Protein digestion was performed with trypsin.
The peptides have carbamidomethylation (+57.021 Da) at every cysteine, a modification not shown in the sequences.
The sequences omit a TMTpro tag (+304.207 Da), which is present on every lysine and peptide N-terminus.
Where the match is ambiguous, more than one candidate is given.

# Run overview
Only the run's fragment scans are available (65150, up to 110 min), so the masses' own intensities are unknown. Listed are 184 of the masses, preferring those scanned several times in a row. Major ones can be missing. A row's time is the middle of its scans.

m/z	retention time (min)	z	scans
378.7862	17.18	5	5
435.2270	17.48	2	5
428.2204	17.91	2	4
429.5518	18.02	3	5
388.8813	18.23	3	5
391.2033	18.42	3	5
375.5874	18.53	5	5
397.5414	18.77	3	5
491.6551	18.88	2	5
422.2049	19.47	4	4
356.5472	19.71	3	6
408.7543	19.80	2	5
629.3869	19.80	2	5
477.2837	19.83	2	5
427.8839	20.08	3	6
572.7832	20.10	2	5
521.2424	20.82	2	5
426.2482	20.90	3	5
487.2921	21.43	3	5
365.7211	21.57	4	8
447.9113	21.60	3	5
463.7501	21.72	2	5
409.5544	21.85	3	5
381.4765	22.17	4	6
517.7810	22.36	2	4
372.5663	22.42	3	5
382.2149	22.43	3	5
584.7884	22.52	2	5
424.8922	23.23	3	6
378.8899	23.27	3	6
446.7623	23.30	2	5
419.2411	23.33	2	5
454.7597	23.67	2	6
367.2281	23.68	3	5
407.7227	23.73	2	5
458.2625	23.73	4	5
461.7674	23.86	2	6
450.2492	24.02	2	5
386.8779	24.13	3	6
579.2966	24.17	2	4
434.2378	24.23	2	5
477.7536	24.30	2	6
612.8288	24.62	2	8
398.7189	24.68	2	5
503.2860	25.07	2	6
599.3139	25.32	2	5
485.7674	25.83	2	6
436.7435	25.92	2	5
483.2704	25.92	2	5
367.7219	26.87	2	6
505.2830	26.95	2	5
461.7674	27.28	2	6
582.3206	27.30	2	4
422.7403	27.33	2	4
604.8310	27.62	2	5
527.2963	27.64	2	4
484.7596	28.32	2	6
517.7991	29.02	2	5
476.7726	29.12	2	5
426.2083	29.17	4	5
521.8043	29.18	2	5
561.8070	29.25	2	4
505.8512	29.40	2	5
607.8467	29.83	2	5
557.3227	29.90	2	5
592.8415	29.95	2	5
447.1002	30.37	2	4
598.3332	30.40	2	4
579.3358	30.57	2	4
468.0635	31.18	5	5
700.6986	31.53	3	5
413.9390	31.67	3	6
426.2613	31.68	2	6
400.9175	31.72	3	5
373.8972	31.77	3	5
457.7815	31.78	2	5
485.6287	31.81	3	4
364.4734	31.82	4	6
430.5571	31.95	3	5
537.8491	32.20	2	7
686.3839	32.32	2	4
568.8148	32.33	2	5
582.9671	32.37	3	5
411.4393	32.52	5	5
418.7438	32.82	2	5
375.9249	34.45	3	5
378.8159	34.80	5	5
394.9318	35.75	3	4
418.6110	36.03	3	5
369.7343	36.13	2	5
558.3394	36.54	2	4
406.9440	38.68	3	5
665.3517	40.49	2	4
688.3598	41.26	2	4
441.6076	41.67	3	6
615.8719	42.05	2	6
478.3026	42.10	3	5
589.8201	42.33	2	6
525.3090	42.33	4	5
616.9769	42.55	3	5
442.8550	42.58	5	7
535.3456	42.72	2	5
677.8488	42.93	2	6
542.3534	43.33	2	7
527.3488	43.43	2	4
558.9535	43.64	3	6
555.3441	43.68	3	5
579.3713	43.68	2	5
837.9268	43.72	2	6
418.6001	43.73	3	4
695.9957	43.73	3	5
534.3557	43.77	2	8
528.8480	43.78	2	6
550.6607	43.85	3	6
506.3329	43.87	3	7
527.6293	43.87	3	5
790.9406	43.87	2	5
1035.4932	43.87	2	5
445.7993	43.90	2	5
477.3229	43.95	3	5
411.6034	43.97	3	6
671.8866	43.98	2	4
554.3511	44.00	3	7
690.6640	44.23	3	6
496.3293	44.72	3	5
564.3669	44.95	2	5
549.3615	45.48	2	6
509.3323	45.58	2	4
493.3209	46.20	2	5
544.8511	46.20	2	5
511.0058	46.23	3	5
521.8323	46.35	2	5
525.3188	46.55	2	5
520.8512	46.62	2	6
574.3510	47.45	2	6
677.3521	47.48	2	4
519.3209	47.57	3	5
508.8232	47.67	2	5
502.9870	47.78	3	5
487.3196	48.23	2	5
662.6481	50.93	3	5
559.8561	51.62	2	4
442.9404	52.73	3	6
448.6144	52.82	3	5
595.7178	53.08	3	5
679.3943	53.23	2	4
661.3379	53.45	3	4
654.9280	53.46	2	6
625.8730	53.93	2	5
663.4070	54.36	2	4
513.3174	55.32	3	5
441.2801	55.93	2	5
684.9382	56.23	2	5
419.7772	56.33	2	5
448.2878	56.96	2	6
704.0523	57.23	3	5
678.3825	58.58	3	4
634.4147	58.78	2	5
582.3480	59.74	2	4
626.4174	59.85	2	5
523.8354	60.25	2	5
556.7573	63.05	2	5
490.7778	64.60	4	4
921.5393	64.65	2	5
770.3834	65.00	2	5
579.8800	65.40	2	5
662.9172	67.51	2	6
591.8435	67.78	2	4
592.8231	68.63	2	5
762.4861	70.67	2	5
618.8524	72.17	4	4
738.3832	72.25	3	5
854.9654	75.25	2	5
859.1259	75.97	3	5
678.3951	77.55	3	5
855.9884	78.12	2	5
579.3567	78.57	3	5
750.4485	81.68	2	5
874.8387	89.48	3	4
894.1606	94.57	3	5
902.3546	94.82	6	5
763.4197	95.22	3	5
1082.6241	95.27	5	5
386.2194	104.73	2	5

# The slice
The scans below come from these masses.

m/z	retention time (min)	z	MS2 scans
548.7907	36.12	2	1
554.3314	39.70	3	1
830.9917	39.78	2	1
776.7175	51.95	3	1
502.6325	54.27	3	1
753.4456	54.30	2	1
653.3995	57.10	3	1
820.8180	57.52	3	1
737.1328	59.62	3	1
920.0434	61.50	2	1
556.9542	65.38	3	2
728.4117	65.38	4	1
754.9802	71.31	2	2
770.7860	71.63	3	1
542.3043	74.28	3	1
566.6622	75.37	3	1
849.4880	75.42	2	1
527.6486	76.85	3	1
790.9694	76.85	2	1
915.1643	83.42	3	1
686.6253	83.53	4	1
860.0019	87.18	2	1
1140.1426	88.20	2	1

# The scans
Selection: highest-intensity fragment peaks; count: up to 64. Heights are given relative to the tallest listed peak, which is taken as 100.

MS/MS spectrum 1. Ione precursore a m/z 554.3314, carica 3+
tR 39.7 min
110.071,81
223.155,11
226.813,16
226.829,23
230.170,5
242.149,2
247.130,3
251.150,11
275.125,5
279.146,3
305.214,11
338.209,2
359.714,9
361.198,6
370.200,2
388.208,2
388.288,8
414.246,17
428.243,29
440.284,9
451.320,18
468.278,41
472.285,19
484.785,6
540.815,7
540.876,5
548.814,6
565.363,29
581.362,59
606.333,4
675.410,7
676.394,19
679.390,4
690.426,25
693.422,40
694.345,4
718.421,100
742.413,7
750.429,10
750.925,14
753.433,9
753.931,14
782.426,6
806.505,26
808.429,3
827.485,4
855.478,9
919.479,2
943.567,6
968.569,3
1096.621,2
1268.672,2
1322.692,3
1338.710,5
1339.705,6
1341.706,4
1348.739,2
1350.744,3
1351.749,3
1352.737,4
Explained peaks: {"y1 +K": 451.32, "y2 +N": 565.36, "y3 +Q": 693.42, "y4 +L": 806.51, "y5 +H": 943.57, "y5²⁺": 472.29, "y6²⁺ +H": 540.82, "b1 +Y": 468.28, "b2 +I": 581.36, "b3 +H": 718.42, "b3²⁺": 359.71, "b4 +H": 855.48, "b4²⁺": 428.24, "b5 +L": 968.57, "b5²⁺": 484.79, "b6 +Q": 1096.62, "b6²⁺": 548.81, "y3-H2O": 675.41, "y3-NH3": 676.39, "a1": 440.28, "a3": 690.43, "a4": 827.49, "int. IH-CO": 223.16, "int. LQ": 242.15, "int. HH-CO": 247.13, "int. IH": 251.15, "int. HH": 275.13, "int. IHH": 388.21, "H immonium": 110.07, "tag ion": 305.21}
Top hit: YIHHLQNK - confident, 99%

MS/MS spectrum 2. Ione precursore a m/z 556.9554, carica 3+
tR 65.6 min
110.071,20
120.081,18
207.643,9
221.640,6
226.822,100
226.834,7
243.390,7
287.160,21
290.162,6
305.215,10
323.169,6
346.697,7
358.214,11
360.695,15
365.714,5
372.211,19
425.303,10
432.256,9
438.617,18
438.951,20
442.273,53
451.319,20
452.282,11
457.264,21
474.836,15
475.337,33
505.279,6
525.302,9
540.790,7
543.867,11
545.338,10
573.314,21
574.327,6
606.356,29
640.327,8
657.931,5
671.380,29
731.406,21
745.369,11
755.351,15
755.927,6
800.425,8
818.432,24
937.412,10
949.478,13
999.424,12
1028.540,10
Explained peaks: {"y4": 432.26, "y5 +I": 545.34, "y7 +GE": 731.41, "y8 +S": 818.43, "y9 +M": 949.48, "b1 +H": 442.27, "b1²⁺": 221.64, "b2 +M": 573.31, "b2²⁺": 287.16, "b3²⁺ +F": 360.70, "y8-H2O": 800.43, "H immonium": 110.07, "F immonium": 120.08, "tag ion": 305.22}
Top hit: HMFMSGEILGSR - confident, 99%

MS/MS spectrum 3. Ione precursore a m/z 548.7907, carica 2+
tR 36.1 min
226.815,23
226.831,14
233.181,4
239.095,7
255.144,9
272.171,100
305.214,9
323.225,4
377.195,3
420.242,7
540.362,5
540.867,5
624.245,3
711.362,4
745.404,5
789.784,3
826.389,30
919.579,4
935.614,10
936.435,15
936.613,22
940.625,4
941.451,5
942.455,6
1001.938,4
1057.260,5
Explained peaks: nothing assigned
Top hit: not identified

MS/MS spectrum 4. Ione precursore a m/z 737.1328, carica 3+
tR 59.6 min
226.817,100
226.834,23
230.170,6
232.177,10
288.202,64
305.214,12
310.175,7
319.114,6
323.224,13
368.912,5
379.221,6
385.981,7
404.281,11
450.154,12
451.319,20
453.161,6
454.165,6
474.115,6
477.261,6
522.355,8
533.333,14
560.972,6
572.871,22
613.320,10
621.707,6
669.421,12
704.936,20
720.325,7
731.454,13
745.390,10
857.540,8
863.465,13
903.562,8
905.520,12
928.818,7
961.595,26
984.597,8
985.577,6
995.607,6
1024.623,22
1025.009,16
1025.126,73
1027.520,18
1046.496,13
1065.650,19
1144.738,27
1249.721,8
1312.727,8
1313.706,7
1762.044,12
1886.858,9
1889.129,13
Explained peaks: {"y2 +IR": 288.20, "y7": 1144.74, "y7²⁺": 572.87, "y11²⁺": 903.56, "b1 +V": 404.28, "b5": 1065.65, "b5²⁺": 533.33, "b10²⁺": 961.60, "parent-NH3³⁺": 731.45, "int. PIKVD": 857.54, "tag ion": 305.21}
Top hit: VGGKDPIKVDIR - fairly confident, 90%

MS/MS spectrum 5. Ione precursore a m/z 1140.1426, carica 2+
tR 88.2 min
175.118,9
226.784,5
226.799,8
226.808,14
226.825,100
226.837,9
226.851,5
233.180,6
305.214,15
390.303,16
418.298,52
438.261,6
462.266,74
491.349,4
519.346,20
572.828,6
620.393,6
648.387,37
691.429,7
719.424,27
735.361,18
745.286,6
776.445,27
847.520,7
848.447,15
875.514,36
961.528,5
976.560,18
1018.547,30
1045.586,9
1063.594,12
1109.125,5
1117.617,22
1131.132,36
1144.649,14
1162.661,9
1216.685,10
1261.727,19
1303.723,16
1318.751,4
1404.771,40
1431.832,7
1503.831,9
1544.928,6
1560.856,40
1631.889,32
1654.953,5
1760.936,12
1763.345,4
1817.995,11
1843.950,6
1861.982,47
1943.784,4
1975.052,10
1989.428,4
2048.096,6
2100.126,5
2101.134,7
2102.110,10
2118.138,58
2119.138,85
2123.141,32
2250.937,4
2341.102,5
Explained peaks: {"y1 +R": 175.12, "y4 +SIS": 462.27, "y7 +GTD": 735.36, "y8 +L": 848.45, "y9 +L": 961.53, "y10 +G": 1018.55, "y11 +V": 1117.62, "y12 +V": 1216.69, "y13 +S": 1303.72, "y14 +T": 1404.77, "y15 +V": 1503.83, "y16 +G": 1560.86, "y17 +A": 1631.89, "y18 +E": 1760.94, "y19 +T": 1861.98, "b1 +L": 418.30, "b2 +T": 519.35, "b3 +E": 648.39, "b4 +A": 719.42, "b5 +G": 776.45, "b6 +V": 875.51, "b7 +T": 976.56, "b8 +S": 1063.59, "b9 +V": 1162.66, "b10 +V": 1261.73, "b11 +G": 1318.75, "b12 +L": 1431.83, "b13 +L": 1544.93, "b8-H2O": 1045.59, "b9-H2O": 1144.65, "a1": 390.30, "a2": 491.35, "a3": 620.39, "a4": 691.43, "a6": 847.52, "parent-H2O²⁺": 1131.13, "tag ion": 305.21}
Top hit: LTEAGVTSVVGLLGTDSISR - confident, 99%

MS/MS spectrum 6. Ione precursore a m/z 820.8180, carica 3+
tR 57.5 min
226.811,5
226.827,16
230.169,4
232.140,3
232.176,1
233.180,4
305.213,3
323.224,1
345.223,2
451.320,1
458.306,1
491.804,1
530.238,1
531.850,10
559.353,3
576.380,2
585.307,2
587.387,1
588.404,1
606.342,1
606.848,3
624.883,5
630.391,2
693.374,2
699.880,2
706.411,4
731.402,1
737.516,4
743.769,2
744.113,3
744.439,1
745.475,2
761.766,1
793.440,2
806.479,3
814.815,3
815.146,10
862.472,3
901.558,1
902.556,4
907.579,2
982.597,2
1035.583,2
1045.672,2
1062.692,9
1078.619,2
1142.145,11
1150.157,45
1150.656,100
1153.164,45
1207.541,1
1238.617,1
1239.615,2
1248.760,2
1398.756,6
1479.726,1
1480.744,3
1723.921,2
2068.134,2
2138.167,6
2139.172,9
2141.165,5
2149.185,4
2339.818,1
Explained peaks: {"y2 +GR": 232.14, "y3 +L": 345.22, "y4 +L": 458.31, "y5 +T": 559.35, "y6 +A": 630.39, "y7 +K": 1062.69, "y7²⁺": 531.85, "y9 +AD": 1248.76, "y9²⁺": 624.88, "y14": 1723.92, "y14²⁺": 862.47, "b1 +K": 737.52, "b4 +GGM": 982.60, "b4²⁺": 491.80, "b6²⁺ +TE": 606.85, "b8 +AD": 1398.76, "b8²⁺": 699.88, "y7-NH3": 1045.67, "parent-H2O³⁺": 814.82, "parent-NH3³⁺": 815.15, "tag ion": 305.21}
Top hit: KGGMTEADKATLLGR - confident, 99%

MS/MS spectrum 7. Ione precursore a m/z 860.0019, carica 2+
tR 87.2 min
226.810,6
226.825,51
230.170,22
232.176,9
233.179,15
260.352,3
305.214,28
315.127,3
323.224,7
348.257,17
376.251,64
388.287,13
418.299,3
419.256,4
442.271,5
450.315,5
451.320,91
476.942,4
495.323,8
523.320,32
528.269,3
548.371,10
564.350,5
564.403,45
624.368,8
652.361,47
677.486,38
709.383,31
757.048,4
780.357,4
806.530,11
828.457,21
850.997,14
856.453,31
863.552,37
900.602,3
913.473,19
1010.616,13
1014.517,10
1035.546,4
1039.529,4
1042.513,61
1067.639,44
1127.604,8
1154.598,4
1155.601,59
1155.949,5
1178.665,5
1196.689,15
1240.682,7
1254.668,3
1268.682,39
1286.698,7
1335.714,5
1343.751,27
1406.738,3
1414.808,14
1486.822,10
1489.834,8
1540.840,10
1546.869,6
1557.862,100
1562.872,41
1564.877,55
Explained peaks: {"y1 +K": 451.32, "y2 +L": 564.40, "y3 +L": 677.49, "y4 +E": 806.53, "y5 +G": 863.55, "y6 +F": 1010.62, "y7 +G": 1067.64, "y8 +E": 1196.69, "y9 +F": 1343.75, "b1 +A": 376.25, "b2 +F": 523.32, "b3 +E": 652.36, "b4 +G": 709.38, "b5 +F": 856.45, "b6 +G": 913.47, "b7 +E": 1042.51, "b8 +L": 1155.60, "b9 +L": 1268.68, "y8-H2O": 1178.67, "a1": 348.26, "a2": 495.32, "a3": 624.37, "a5": 828.46, "a7": 1014.52, "a8": 1127.60, "a9": 1240.68, "parent-H2O²⁺": 851.00, "tag ion": 305.21}
Top hit: AFEGFGELLK - confident, 99%

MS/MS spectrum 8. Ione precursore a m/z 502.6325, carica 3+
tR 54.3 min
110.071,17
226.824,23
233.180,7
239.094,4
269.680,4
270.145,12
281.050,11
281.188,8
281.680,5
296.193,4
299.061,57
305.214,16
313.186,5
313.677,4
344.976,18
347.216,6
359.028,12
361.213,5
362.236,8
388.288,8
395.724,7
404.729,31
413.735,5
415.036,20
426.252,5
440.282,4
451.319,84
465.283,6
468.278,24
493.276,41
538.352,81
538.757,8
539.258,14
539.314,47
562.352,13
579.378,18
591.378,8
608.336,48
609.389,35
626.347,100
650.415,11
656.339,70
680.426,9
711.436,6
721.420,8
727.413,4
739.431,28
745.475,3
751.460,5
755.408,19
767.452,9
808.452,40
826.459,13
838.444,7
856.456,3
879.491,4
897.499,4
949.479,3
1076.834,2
Explained peaks: {"y1 +K": 451.32, "y2 +S": 538.35, "y2²⁺": 269.68, "y3 +A": 609.39, "y4 +A": 680.43, "y5 +S": 767.45, "b1 +Y": 468.28, "b2 +A": 539.31, "b3 +S": 626.35, "b4 +L": 739.43, "b5 +S": 826.46, "b6 +A": 897.50, "y3-H2O": 591.38, "y3-H2O²⁺": 296.19, "b3-H2O": 608.34, "b4-H2O": 721.42, "b5-H2O": 808.45, "b6-H2O": 879.49, "a1": 440.28, "a4": 711.44, "tag ion": 305.21}
Top hit: YASLSAASK - confident, 99%
Likely co-fragmented peptide: GMYVTAQK, 3+, precursor 502.63. Ions: b2 493.28, y2 579.38, y3 650.42, b3 656.34, y4 751.46, b4 755.41, b5 856.46

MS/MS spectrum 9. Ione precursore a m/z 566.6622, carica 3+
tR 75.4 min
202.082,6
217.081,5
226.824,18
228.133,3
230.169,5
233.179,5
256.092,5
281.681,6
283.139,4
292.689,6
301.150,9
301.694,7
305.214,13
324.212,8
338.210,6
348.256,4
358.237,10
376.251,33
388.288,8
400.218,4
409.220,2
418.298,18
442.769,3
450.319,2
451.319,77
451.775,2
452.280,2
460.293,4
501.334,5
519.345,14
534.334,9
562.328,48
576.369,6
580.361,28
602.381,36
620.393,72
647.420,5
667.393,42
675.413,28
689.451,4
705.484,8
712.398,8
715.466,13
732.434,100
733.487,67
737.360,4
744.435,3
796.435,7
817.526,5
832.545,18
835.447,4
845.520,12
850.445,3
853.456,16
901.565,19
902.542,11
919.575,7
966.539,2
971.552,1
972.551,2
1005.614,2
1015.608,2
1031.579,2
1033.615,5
Explained peaks: {"y1 +K": 451.32, "y2 +E": 580.36, "y3 +S": 667.39, "y4 +E": 796.44, "y5 +G": 853.46, "y6 +L": 966.54, "b1 +A": 376.25, "b2 +W": 562.33, "b3 +L": 675.41, "b4 +G": 732.43, "b5 +L": 845.52, "b6 +G": 902.54, "b7 +E": 1031.58, "y2-H2O²⁺": 281.68, "y5-H2O": 835.45, "a1": 348.26, "a2": 534.33, "a3": 647.42, "a5": 817.53, "int. ES": 217.08, "int. GLG": 228.13, "tag ion": 305.21}
Top hit: AWLGLGESEK - confident, 99%

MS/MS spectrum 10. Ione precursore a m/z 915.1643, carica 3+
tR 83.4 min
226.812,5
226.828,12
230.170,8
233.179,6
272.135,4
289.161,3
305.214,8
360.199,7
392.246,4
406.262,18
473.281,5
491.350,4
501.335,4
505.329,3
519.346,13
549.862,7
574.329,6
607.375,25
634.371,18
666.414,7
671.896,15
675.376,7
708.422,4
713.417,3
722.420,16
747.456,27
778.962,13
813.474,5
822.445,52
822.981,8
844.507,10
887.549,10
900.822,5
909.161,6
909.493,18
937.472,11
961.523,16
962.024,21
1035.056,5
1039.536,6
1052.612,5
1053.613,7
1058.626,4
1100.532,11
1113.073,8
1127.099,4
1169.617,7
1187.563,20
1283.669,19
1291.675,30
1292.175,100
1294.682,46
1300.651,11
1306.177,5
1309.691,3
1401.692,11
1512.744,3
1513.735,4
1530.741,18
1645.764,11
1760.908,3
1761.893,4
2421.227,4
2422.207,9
Explained peaks: {"y2 +NR": 289.16, "y3 +A": 360.20, "y4 +L": 473.28, "y5 +T": 574.33, "y6 +T": 675.38, "y7 +F": 822.45, "y8 +D": 937.47, "y9 +Y": 1100.53, "y10 +S": 1187.56, "y11 +L": 1300.65, "y12 +T": 1401.69, "y13 +E": 1530.74, "y14 +D": 1645.76, "y15²⁺ +K": 1039.54, "y16²⁺ +F": 1113.07, "y17²⁺ +I": 1169.62, "b1 +T": 406.26, "b2 +I": 519.35, "b3 +F": 666.41, "b4²⁺ +K": 549.86, "b5²⁺ +D": 607.38, "b6²⁺ +E": 671.90, "b7²⁺ +T": 722.42, "b8²⁺ +L": 778.96, "b11²⁺ +SYD": 961.52, "b12²⁺ +F": 1035.06, "y2-NH3": 272.14, "b2-H2O": 501.34, "b7-H2O²⁺": 713.42, "b9-H2O²⁺": 813.47, "b14-H2O²⁺": 1127.10, "a2": 491.35, "parent-H2O³⁺": 909.16, "parent-NH3³⁺": 909.49, "tag ion": 305.21, "b11²⁺+i": 962.02}
Top hit: TIFKDETLSYDFTTLANR - confident, 99%

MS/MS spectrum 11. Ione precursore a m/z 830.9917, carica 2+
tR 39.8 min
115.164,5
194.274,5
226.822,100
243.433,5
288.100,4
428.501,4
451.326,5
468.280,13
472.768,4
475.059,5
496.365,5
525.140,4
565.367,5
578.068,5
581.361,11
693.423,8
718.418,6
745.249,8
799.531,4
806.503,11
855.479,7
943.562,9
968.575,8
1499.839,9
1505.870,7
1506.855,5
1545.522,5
The same neutral mass as scan 1, in a different charge state and at about the same time. The peaks in common include scan 1's b3, b4, b5, y1, y2, y3, y4 and y5.
Explained peaks: {"y1 +K": 451.33, "y2 +N": 565.37, "y3 +Q": 693.42, "y4 +L": 806.50, "y5 +H": 943.56, "b1 +Y": 468.28, "b2 +I": 581.36, "b3 +H": 718.42, "b4 +H": 855.48, "b5 +L": 968.58}
Top hit: YIHHLQNK - confident, 99%

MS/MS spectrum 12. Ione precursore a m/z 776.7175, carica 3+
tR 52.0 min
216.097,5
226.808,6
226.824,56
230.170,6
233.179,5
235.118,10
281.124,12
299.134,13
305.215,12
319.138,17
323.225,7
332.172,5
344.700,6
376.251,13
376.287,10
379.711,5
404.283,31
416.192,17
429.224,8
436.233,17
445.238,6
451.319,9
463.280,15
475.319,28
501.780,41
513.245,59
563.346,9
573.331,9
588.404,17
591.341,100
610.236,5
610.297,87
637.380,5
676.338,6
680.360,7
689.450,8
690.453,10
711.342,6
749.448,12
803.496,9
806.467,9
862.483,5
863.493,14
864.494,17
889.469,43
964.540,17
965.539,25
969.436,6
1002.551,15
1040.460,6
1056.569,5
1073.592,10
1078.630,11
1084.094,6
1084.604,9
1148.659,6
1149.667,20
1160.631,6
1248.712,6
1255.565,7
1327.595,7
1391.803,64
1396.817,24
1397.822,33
Explained peaks: {"y2 +HY": 319.14, "y3 +P": 416.19, "y4 +P": 513.25, "y5 +P": 610.30, "y6 +T": 711.34, "y8 +EE": 969.44, "y9 +A": 1040.46, "y11 +SQ": 1255.57, "b1 +A": 376.25, "b2 +S": 463.28, "b3 +Q": 591.34, "b6 +PSN": 889.47, "b7 +I": 1002.55, "b8 +A": 1073.59, "b9 +S": 1160.63, "b3-H2O": 573.33, "b8-NH3": 1056.57, "a3": 563.35, "int. PSN-H2O": 281.12, "int. PSN": 299.13, "int. PPH": 332.17, "int. PPPH": 429.22, "tag ion": 305.22}
Top hit: ASQPSNIASQAEETPPPHY - confident, 99%
Likely co-fragmented peptide: VAITGGPSGGK, 2+, precursor 776.47. Ions: y1 451.32, b2 475.32, b3 588.40, b4 689.45, y5 749.45, b6 803.50, y6 806.47, y7 863.49, y8 964.54, y10 1148.66

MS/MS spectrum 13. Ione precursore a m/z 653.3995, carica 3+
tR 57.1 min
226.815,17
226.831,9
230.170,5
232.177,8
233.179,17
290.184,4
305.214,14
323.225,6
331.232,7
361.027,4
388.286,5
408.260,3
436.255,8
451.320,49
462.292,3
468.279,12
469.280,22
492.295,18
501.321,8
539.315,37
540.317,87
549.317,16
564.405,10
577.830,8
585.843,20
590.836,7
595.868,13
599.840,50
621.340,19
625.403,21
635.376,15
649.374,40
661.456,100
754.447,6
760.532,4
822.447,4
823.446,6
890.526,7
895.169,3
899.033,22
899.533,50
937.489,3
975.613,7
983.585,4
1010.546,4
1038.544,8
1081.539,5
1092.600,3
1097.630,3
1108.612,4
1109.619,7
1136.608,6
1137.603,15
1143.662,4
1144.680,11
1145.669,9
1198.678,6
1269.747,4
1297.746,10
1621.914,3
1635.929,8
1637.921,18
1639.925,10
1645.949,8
Explained peaks: {"y1 +K": 451.32, "y2 +L": 564.41, "y3 +P": 661.46, "y3²⁺": 331.23, "y4 +V": 760.53, "y6 +NT": 975.61, "b1 +M": 436.26, "b3 +KD": 983.59, "b3²⁺": 492.30, "b4 +N": 1097.63, "b4²⁺": 549.32, "b5 +T": 1198.68, "b5²⁺": 599.84, "b6 +V": 1297.75, "b6²⁺": 649.37, "b8²⁺ +PL": 754.45, "b4-H2O²⁺": 540.32, "b5-H2O²⁺": 590.84, "a1": 408.26, "a6": 1269.75, "tag ion": 305.21}
Top hit: MKDNTVPLK - confident, 99%

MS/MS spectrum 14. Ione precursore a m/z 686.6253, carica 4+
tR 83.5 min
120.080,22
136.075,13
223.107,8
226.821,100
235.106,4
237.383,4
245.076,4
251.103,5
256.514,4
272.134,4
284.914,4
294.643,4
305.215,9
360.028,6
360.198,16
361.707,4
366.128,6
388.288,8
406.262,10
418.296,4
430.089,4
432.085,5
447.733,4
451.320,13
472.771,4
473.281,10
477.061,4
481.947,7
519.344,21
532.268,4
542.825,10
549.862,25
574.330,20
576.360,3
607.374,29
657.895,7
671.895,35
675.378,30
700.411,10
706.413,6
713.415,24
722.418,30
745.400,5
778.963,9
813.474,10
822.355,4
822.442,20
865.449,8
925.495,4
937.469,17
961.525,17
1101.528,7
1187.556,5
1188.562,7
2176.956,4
The same neutral mass as scan 10, at another charge and at about the same time. Shared peaks include that scan's b11²⁺, y3, y4, y5, y6, y7, y8 and y10.
Explained peaks: {"y3 +ANR": 360.20, "y4 +L": 473.28, "y5 +T": 574.33, "y6 +T": 675.38, "y7 +F": 822.44, "y8 +D": 937.47, "y10 +SY": 1187.56, "b1 +T": 406.26, "b2 +I": 519.34, "b4²⁺ +FK": 549.86, "b5²⁺ +D": 607.37, "b6²⁺ +E": 671.90, "b7²⁺ +T": 722.42, "b8²⁺ +L": 778.96, "b11²⁺ +SYD": 961.53, "y2-NH3": 272.13, "b7-H2O²⁺": 713.42, "b9-H2O²⁺": 813.47, "int. SY-CO": 223.11, "int. DE": 245.08, "int. SY": 251.10, "int. SYD": 366.13, "F immonium": 120.08, "Y immonium": 136.08, "tag ion": 305.22, "y10+i": 1188.56}
Top hit: TIFKDETLSYDFTTLANR - confident, 99%

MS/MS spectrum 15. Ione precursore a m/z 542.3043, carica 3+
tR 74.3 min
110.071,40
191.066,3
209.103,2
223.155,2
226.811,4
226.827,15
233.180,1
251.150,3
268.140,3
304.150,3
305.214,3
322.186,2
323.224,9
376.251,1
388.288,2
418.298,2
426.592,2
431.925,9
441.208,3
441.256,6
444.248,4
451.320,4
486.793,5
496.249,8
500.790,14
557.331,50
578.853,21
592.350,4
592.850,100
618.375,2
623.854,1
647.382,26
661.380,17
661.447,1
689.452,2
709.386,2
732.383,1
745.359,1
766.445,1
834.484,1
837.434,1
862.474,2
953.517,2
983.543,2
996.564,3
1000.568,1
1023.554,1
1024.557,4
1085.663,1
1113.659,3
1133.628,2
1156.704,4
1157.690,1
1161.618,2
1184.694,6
Explained peaks: {"y2 +GD": 191.07, "y3 +L": 304.15, "y4 +H": 441.21, "b5²⁺": 444.25, "b6 +L": 1000.57, "b6²⁺": 500.79, "b7 +L": 1113.66, "b7²⁺": 557.33, "b8 +A": 1184.69, "b8²⁺": 592.85, "b9²⁺ +H": 661.38, "b6-NH3": 983.54, "a7": 1085.66, "a8": 1156.70, "int. AH": 209.10, "int. HL-CO": 223.16, "int. HL": 251.15, "int. LAH": 322.19, "H immonium": 110.07, "tag ion": 305.21}
Top hit: Q[-17.0265]RLDSLLAHLGD - leaning, 70%

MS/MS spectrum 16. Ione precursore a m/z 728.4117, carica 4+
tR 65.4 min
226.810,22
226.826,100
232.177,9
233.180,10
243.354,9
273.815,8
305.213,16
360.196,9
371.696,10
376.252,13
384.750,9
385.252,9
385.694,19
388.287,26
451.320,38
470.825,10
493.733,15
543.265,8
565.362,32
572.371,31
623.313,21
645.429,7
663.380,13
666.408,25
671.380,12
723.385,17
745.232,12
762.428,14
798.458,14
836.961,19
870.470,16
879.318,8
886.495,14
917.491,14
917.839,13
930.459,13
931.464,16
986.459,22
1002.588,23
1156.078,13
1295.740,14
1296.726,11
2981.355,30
Explained peaks: {"y1 +K": 451.32, "y3²⁺ +GK": 470.83, "y7²⁺": 671.38, "y10²⁺ +SMI": 836.96, "y11²⁺ +V": 886.50, "b1 +A": 376.25, "b3 +PV": 572.37, "b7": 1002.59, "b10²⁺ +HVS": 663.38, "tag ion": 305.21}
Top hit: APVPVYAHVSMINGDDGKK - confident, 99%

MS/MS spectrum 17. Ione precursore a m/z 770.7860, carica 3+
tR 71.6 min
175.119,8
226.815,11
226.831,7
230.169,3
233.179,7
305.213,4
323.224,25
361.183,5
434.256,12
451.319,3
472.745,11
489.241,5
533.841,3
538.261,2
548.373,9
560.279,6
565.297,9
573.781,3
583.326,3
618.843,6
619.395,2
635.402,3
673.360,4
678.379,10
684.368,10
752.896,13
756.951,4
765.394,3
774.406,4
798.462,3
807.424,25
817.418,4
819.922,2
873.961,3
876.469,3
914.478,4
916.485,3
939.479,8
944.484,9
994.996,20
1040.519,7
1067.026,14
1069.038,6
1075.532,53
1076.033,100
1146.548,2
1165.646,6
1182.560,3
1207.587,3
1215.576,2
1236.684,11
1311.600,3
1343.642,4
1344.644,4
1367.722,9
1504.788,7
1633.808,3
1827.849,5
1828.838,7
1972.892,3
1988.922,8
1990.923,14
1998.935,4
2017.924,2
Explained peaks: {"y1 +K": 451.32, "y2 +P": 548.37, "y3 +S": 635.40, "y4 +Y": 798.46, "b4²⁺": 533.84, "b8²⁺": 756.95, "tag ion": 305.21}
Top hit: LKSELGFEYSPK - fairly confident, 90%

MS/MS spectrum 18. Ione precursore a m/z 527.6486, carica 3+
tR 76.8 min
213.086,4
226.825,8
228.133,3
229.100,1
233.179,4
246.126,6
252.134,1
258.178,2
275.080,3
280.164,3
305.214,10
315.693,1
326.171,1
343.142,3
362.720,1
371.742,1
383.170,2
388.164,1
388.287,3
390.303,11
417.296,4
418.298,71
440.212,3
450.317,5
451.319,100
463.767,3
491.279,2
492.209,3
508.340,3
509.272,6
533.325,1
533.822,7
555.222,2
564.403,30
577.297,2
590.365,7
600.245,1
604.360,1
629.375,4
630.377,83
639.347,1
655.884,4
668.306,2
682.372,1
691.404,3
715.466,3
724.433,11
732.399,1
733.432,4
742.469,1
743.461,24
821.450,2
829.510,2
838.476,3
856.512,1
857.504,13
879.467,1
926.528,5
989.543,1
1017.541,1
Explained peaks: {"y1 +K": 451.32, "y2 +L": 564.40, "y3 +C": 724.43, "y3²⁺": 362.72, "y4 +N": 838.48, "b1 +L": 418.30, "b3 +PD": 630.38, "b4 +L": 743.46, "b5 +N": 857.50, "b6 +C": 1017.54, "y4-NH3": 821.45, "a1": 390.30, "a4": 715.47, "a5": 829.51, "a6": 989.54, "int. PD": 213.09, "int. LN": 228.13, "int. NC": 275.08, "int. PDL": 326.17, "int. LNC": 388.16, "int. PDLN": 440.21, "int. PDLNC": 600.25, "tag ion": 305.21}
Top hit: LPDLNCLK - confident, 99%

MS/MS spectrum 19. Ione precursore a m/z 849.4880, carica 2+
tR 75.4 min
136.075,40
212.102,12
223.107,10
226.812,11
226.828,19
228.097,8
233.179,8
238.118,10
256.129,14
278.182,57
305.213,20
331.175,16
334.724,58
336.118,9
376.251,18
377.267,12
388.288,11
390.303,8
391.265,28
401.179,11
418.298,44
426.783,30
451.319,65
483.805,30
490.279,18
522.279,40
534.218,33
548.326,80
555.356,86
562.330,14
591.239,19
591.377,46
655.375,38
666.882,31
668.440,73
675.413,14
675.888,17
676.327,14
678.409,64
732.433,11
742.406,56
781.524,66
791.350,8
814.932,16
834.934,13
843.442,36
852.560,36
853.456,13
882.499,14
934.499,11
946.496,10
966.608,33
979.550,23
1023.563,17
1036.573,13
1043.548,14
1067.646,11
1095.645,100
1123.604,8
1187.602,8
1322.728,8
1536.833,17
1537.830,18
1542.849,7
Same neutral mass as scan 9, at another charge and at about the same time. The peaks in common include that scan's b1, b2, b3, b4, y1 and y5.
Explained peaks: {"y1 +K": 451.32, "y5": 853.46, "y7 +GL": 1023.56, "y9 +WL": 1322.73, "b1 +A": 376.25, "b2 +W": 562.33, "b3 +L": 675.41, "b4 +G": 732.43, "tag ion": 305.21}
Top hit: AWLGLGESEK - fairly confident, 90%
Likely co-fragmented peptide: LHLIANEPGTYDGISASYSGPGFSGM[+15.9949]K, 4+, precursor 849.19. Ions: b2 555.36, y3 655.38, b3 668.44, y4 742.41, b4 781.52, b5 852.56, y6 946.50, b6 966.61, y7 1043.55, b7 1095.65, y9 1187.60

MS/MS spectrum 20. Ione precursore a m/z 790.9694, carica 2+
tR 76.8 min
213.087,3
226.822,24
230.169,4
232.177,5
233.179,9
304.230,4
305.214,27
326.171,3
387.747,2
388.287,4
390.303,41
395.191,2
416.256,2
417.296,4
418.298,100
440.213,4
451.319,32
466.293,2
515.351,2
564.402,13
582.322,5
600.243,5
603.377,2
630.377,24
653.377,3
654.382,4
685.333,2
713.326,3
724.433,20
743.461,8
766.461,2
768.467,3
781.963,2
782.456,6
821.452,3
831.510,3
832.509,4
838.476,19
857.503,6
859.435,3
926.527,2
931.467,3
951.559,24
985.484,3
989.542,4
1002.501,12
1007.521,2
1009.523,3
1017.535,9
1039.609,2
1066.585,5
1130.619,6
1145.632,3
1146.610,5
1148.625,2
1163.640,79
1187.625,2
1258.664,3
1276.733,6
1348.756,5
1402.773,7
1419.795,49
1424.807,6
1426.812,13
The same neutral mass as scan 18, in a different charge state and at about the same time. Shared peaks include scan 18's b3, b4, b5, b6, y1, y2, y3 and y4.
Explained peaks: {"y1 +K": 451.32, "y2 +L": 564.40, "y3 +C": 724.43, "y4 +N": 838.48, "y5 +L": 951.56, "y6 +D": 1066.59, "y7 +P": 1163.64, "y7²⁺": 582.32, "b1 +L": 418.30, "b2 +P": 515.35, "b3 +D": 630.38, "b4 +L": 743.46, "b5 +N": 857.50, "b6 +C": 1017.54, "b7 +L": 1130.62, "y4-NH3": 821.45, "y7-H2O": 1145.63, "y7-NH3": 1146.61, "a1": 390.30, "a6": 989.54, "parent-H2O²⁺": 781.96, "parent-NH3²⁺": 782.46, "int. PD": 213.09, "int. PDL": 326.17, "int. PDLN": 440.21, "int. PDLNC": 600.24, "int. PDLNCL": 713.33, "tag ion": 305.21}
Top hit: LPDLNCLK - confident, 99%

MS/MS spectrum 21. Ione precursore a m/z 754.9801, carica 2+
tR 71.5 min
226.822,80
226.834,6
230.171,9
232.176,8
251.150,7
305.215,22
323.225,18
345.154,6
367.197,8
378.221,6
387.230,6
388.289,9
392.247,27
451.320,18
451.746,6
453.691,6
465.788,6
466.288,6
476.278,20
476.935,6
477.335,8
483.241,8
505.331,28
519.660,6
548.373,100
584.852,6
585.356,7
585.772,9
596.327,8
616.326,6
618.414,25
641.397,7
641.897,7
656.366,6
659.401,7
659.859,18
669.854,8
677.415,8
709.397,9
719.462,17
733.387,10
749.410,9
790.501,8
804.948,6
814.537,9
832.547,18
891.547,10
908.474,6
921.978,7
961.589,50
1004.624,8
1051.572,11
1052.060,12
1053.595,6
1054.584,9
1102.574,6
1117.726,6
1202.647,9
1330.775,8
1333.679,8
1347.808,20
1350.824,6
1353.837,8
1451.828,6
Explained peaks: {"y1 +K": 451.32, "y2 +P": 548.37, "y3 +E": 677.42, "y4 +L": 790.50, "y5 +T": 891.55, "y6 +I": 1004.62, "b1 +S": 392.25, "b2 +I": 505.33, "b3 +I": 618.41, "b4 +T": 719.46, "b5 +L": 832.55, "b6 +E": 961.59, "y3-H2O": 659.40, "b5-H2O": 814.54, "a2": 477.34, "tag ion": 305.22}
Top hit: SIITLEPK - confident, 99%

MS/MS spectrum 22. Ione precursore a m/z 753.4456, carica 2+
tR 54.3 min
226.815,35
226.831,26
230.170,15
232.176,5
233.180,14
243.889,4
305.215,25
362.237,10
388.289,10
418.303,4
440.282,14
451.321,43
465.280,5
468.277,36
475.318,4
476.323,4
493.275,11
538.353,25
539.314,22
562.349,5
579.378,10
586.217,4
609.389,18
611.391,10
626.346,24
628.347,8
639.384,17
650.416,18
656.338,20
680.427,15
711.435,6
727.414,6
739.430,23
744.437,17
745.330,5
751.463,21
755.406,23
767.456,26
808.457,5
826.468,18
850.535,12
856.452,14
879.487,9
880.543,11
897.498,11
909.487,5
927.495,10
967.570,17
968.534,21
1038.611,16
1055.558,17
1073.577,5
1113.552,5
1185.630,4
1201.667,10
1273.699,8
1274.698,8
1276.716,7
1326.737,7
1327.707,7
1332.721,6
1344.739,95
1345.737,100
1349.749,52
Same neutral mass as scan 8, in a different charge state and at about the same time. Shared peaks include scan 8's b4, b5, b6, y1, y2, y3, y4 and y5.
Explained peaks: {"y1 +K": 451.32, "y2 +S": 538.35, "y3 +A": 609.39, "y4 +A": 680.43, "y5 +S": 767.46, "y6 +L": 880.54, "y7 +S": 967.57, "y8 +A": 1038.61, "b1 +Y": 468.28, "b2 +A": 539.31, "b3 +S": 626.35, "b4 +L": 739.43, "b5 +S": 826.47, "b6 +A": 897.50, "b7 +A": 968.53, "b8 +S": 1055.56, "b5-H2O": 808.46, "b6-H2O": 879.49, "a1": 440.28, "a4": 711.44, "parent-H2O²⁺": 744.44, "tag ion": 305.22}
Top hit: YASLSAASK - confident, 99%
Likely co-fragmented peptide: GMYVTAQK, 2+, precursor 753.43. Ions: b2 493.28, y2 579.38, y3 650.42, b3 656.34, y4 751.46, b4 755.41, y5 850.54, b5 856.45, b6 927.50

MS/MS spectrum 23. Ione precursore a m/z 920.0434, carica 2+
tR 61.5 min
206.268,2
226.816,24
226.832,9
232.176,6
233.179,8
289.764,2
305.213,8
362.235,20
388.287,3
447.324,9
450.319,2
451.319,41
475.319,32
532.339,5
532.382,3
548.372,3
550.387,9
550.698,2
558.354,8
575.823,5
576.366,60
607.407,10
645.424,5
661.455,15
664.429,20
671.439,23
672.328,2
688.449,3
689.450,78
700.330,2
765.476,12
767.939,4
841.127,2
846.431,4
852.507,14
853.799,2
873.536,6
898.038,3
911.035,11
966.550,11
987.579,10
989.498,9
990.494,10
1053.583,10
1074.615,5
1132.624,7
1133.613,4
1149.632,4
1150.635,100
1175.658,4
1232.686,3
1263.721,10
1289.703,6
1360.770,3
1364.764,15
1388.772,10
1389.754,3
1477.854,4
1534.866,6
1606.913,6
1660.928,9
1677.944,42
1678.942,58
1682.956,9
Explained peaks: {"y1 +K": 451.32, "y2 +V": 550.39, "y3 +G": 607.41, "y4 +G": 664.43, "y5 +T": 765.48, "y6 +S": 852.51, "y7 +N": 966.55, "y8 +S": 1053.58, "y9 +P": 1150.64, "y9²⁺": 575.82, "y10 +L": 1263.72, "y11 +T": 1364.76, "y12 +I": 1477.85, "b1 +G": 362.24, "b2 +I": 475.32, "b3 +T": 576.37, "b4 +L": 689.45, "b6 +PS": 873.54, "b7 +N": 987.58, "b8 +S": 1074.62, "b9 +T": 1175.66, "b10 +G": 1232.69, "b11 +G": 1289.70, "b12 +V": 1388.77, "y9-H2O": 1132.62, "y9-NH3": 1133.61, "b3-H2O": 558.35, "b4-H2O": 671.44, "a2": 447.32, "a3": 548.37, "a4": 661.46, "a12": 1360.77, "parent-H2O²⁺": 911.04, "tag ion": 305.21}
Top hit: GITLPSNSTGGVK - confident, 99%

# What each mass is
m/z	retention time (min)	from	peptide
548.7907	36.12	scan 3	unassigned
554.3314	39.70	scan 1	YIHHLQNK
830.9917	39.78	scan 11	YIHHLQNK
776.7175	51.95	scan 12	ASQPSNIASQAEETPPPHY
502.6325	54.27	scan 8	YASLSAASK
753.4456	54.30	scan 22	YASLSAASK
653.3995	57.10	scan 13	MKDNTVPLK
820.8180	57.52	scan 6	KGGMTEADKATLLGR
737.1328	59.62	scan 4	VGGKDPIKVDIR
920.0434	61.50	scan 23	GITLPSNSTGGVK
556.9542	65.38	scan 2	HMFMSGEILGSR
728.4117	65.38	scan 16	APVPVYAHVSMINGDDGKK
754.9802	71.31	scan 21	SIITLEPK
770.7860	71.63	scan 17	LKSELGFEYSPK
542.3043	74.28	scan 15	Q[-17.0265]RLDSLLAHLGD (uncertain)
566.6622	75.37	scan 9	AWLGLGESEK
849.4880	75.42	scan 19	AWLGLGESEK
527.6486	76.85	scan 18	LPDLNCLK
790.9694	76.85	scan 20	LPDLNCLK
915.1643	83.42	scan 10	TIFKDETLSYDFTTLANR
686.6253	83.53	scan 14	TIFKDETLSYDFTTLANR
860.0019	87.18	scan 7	AFEGFGELLK
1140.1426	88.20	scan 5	LTEAGVTSVVGLLGTDSISR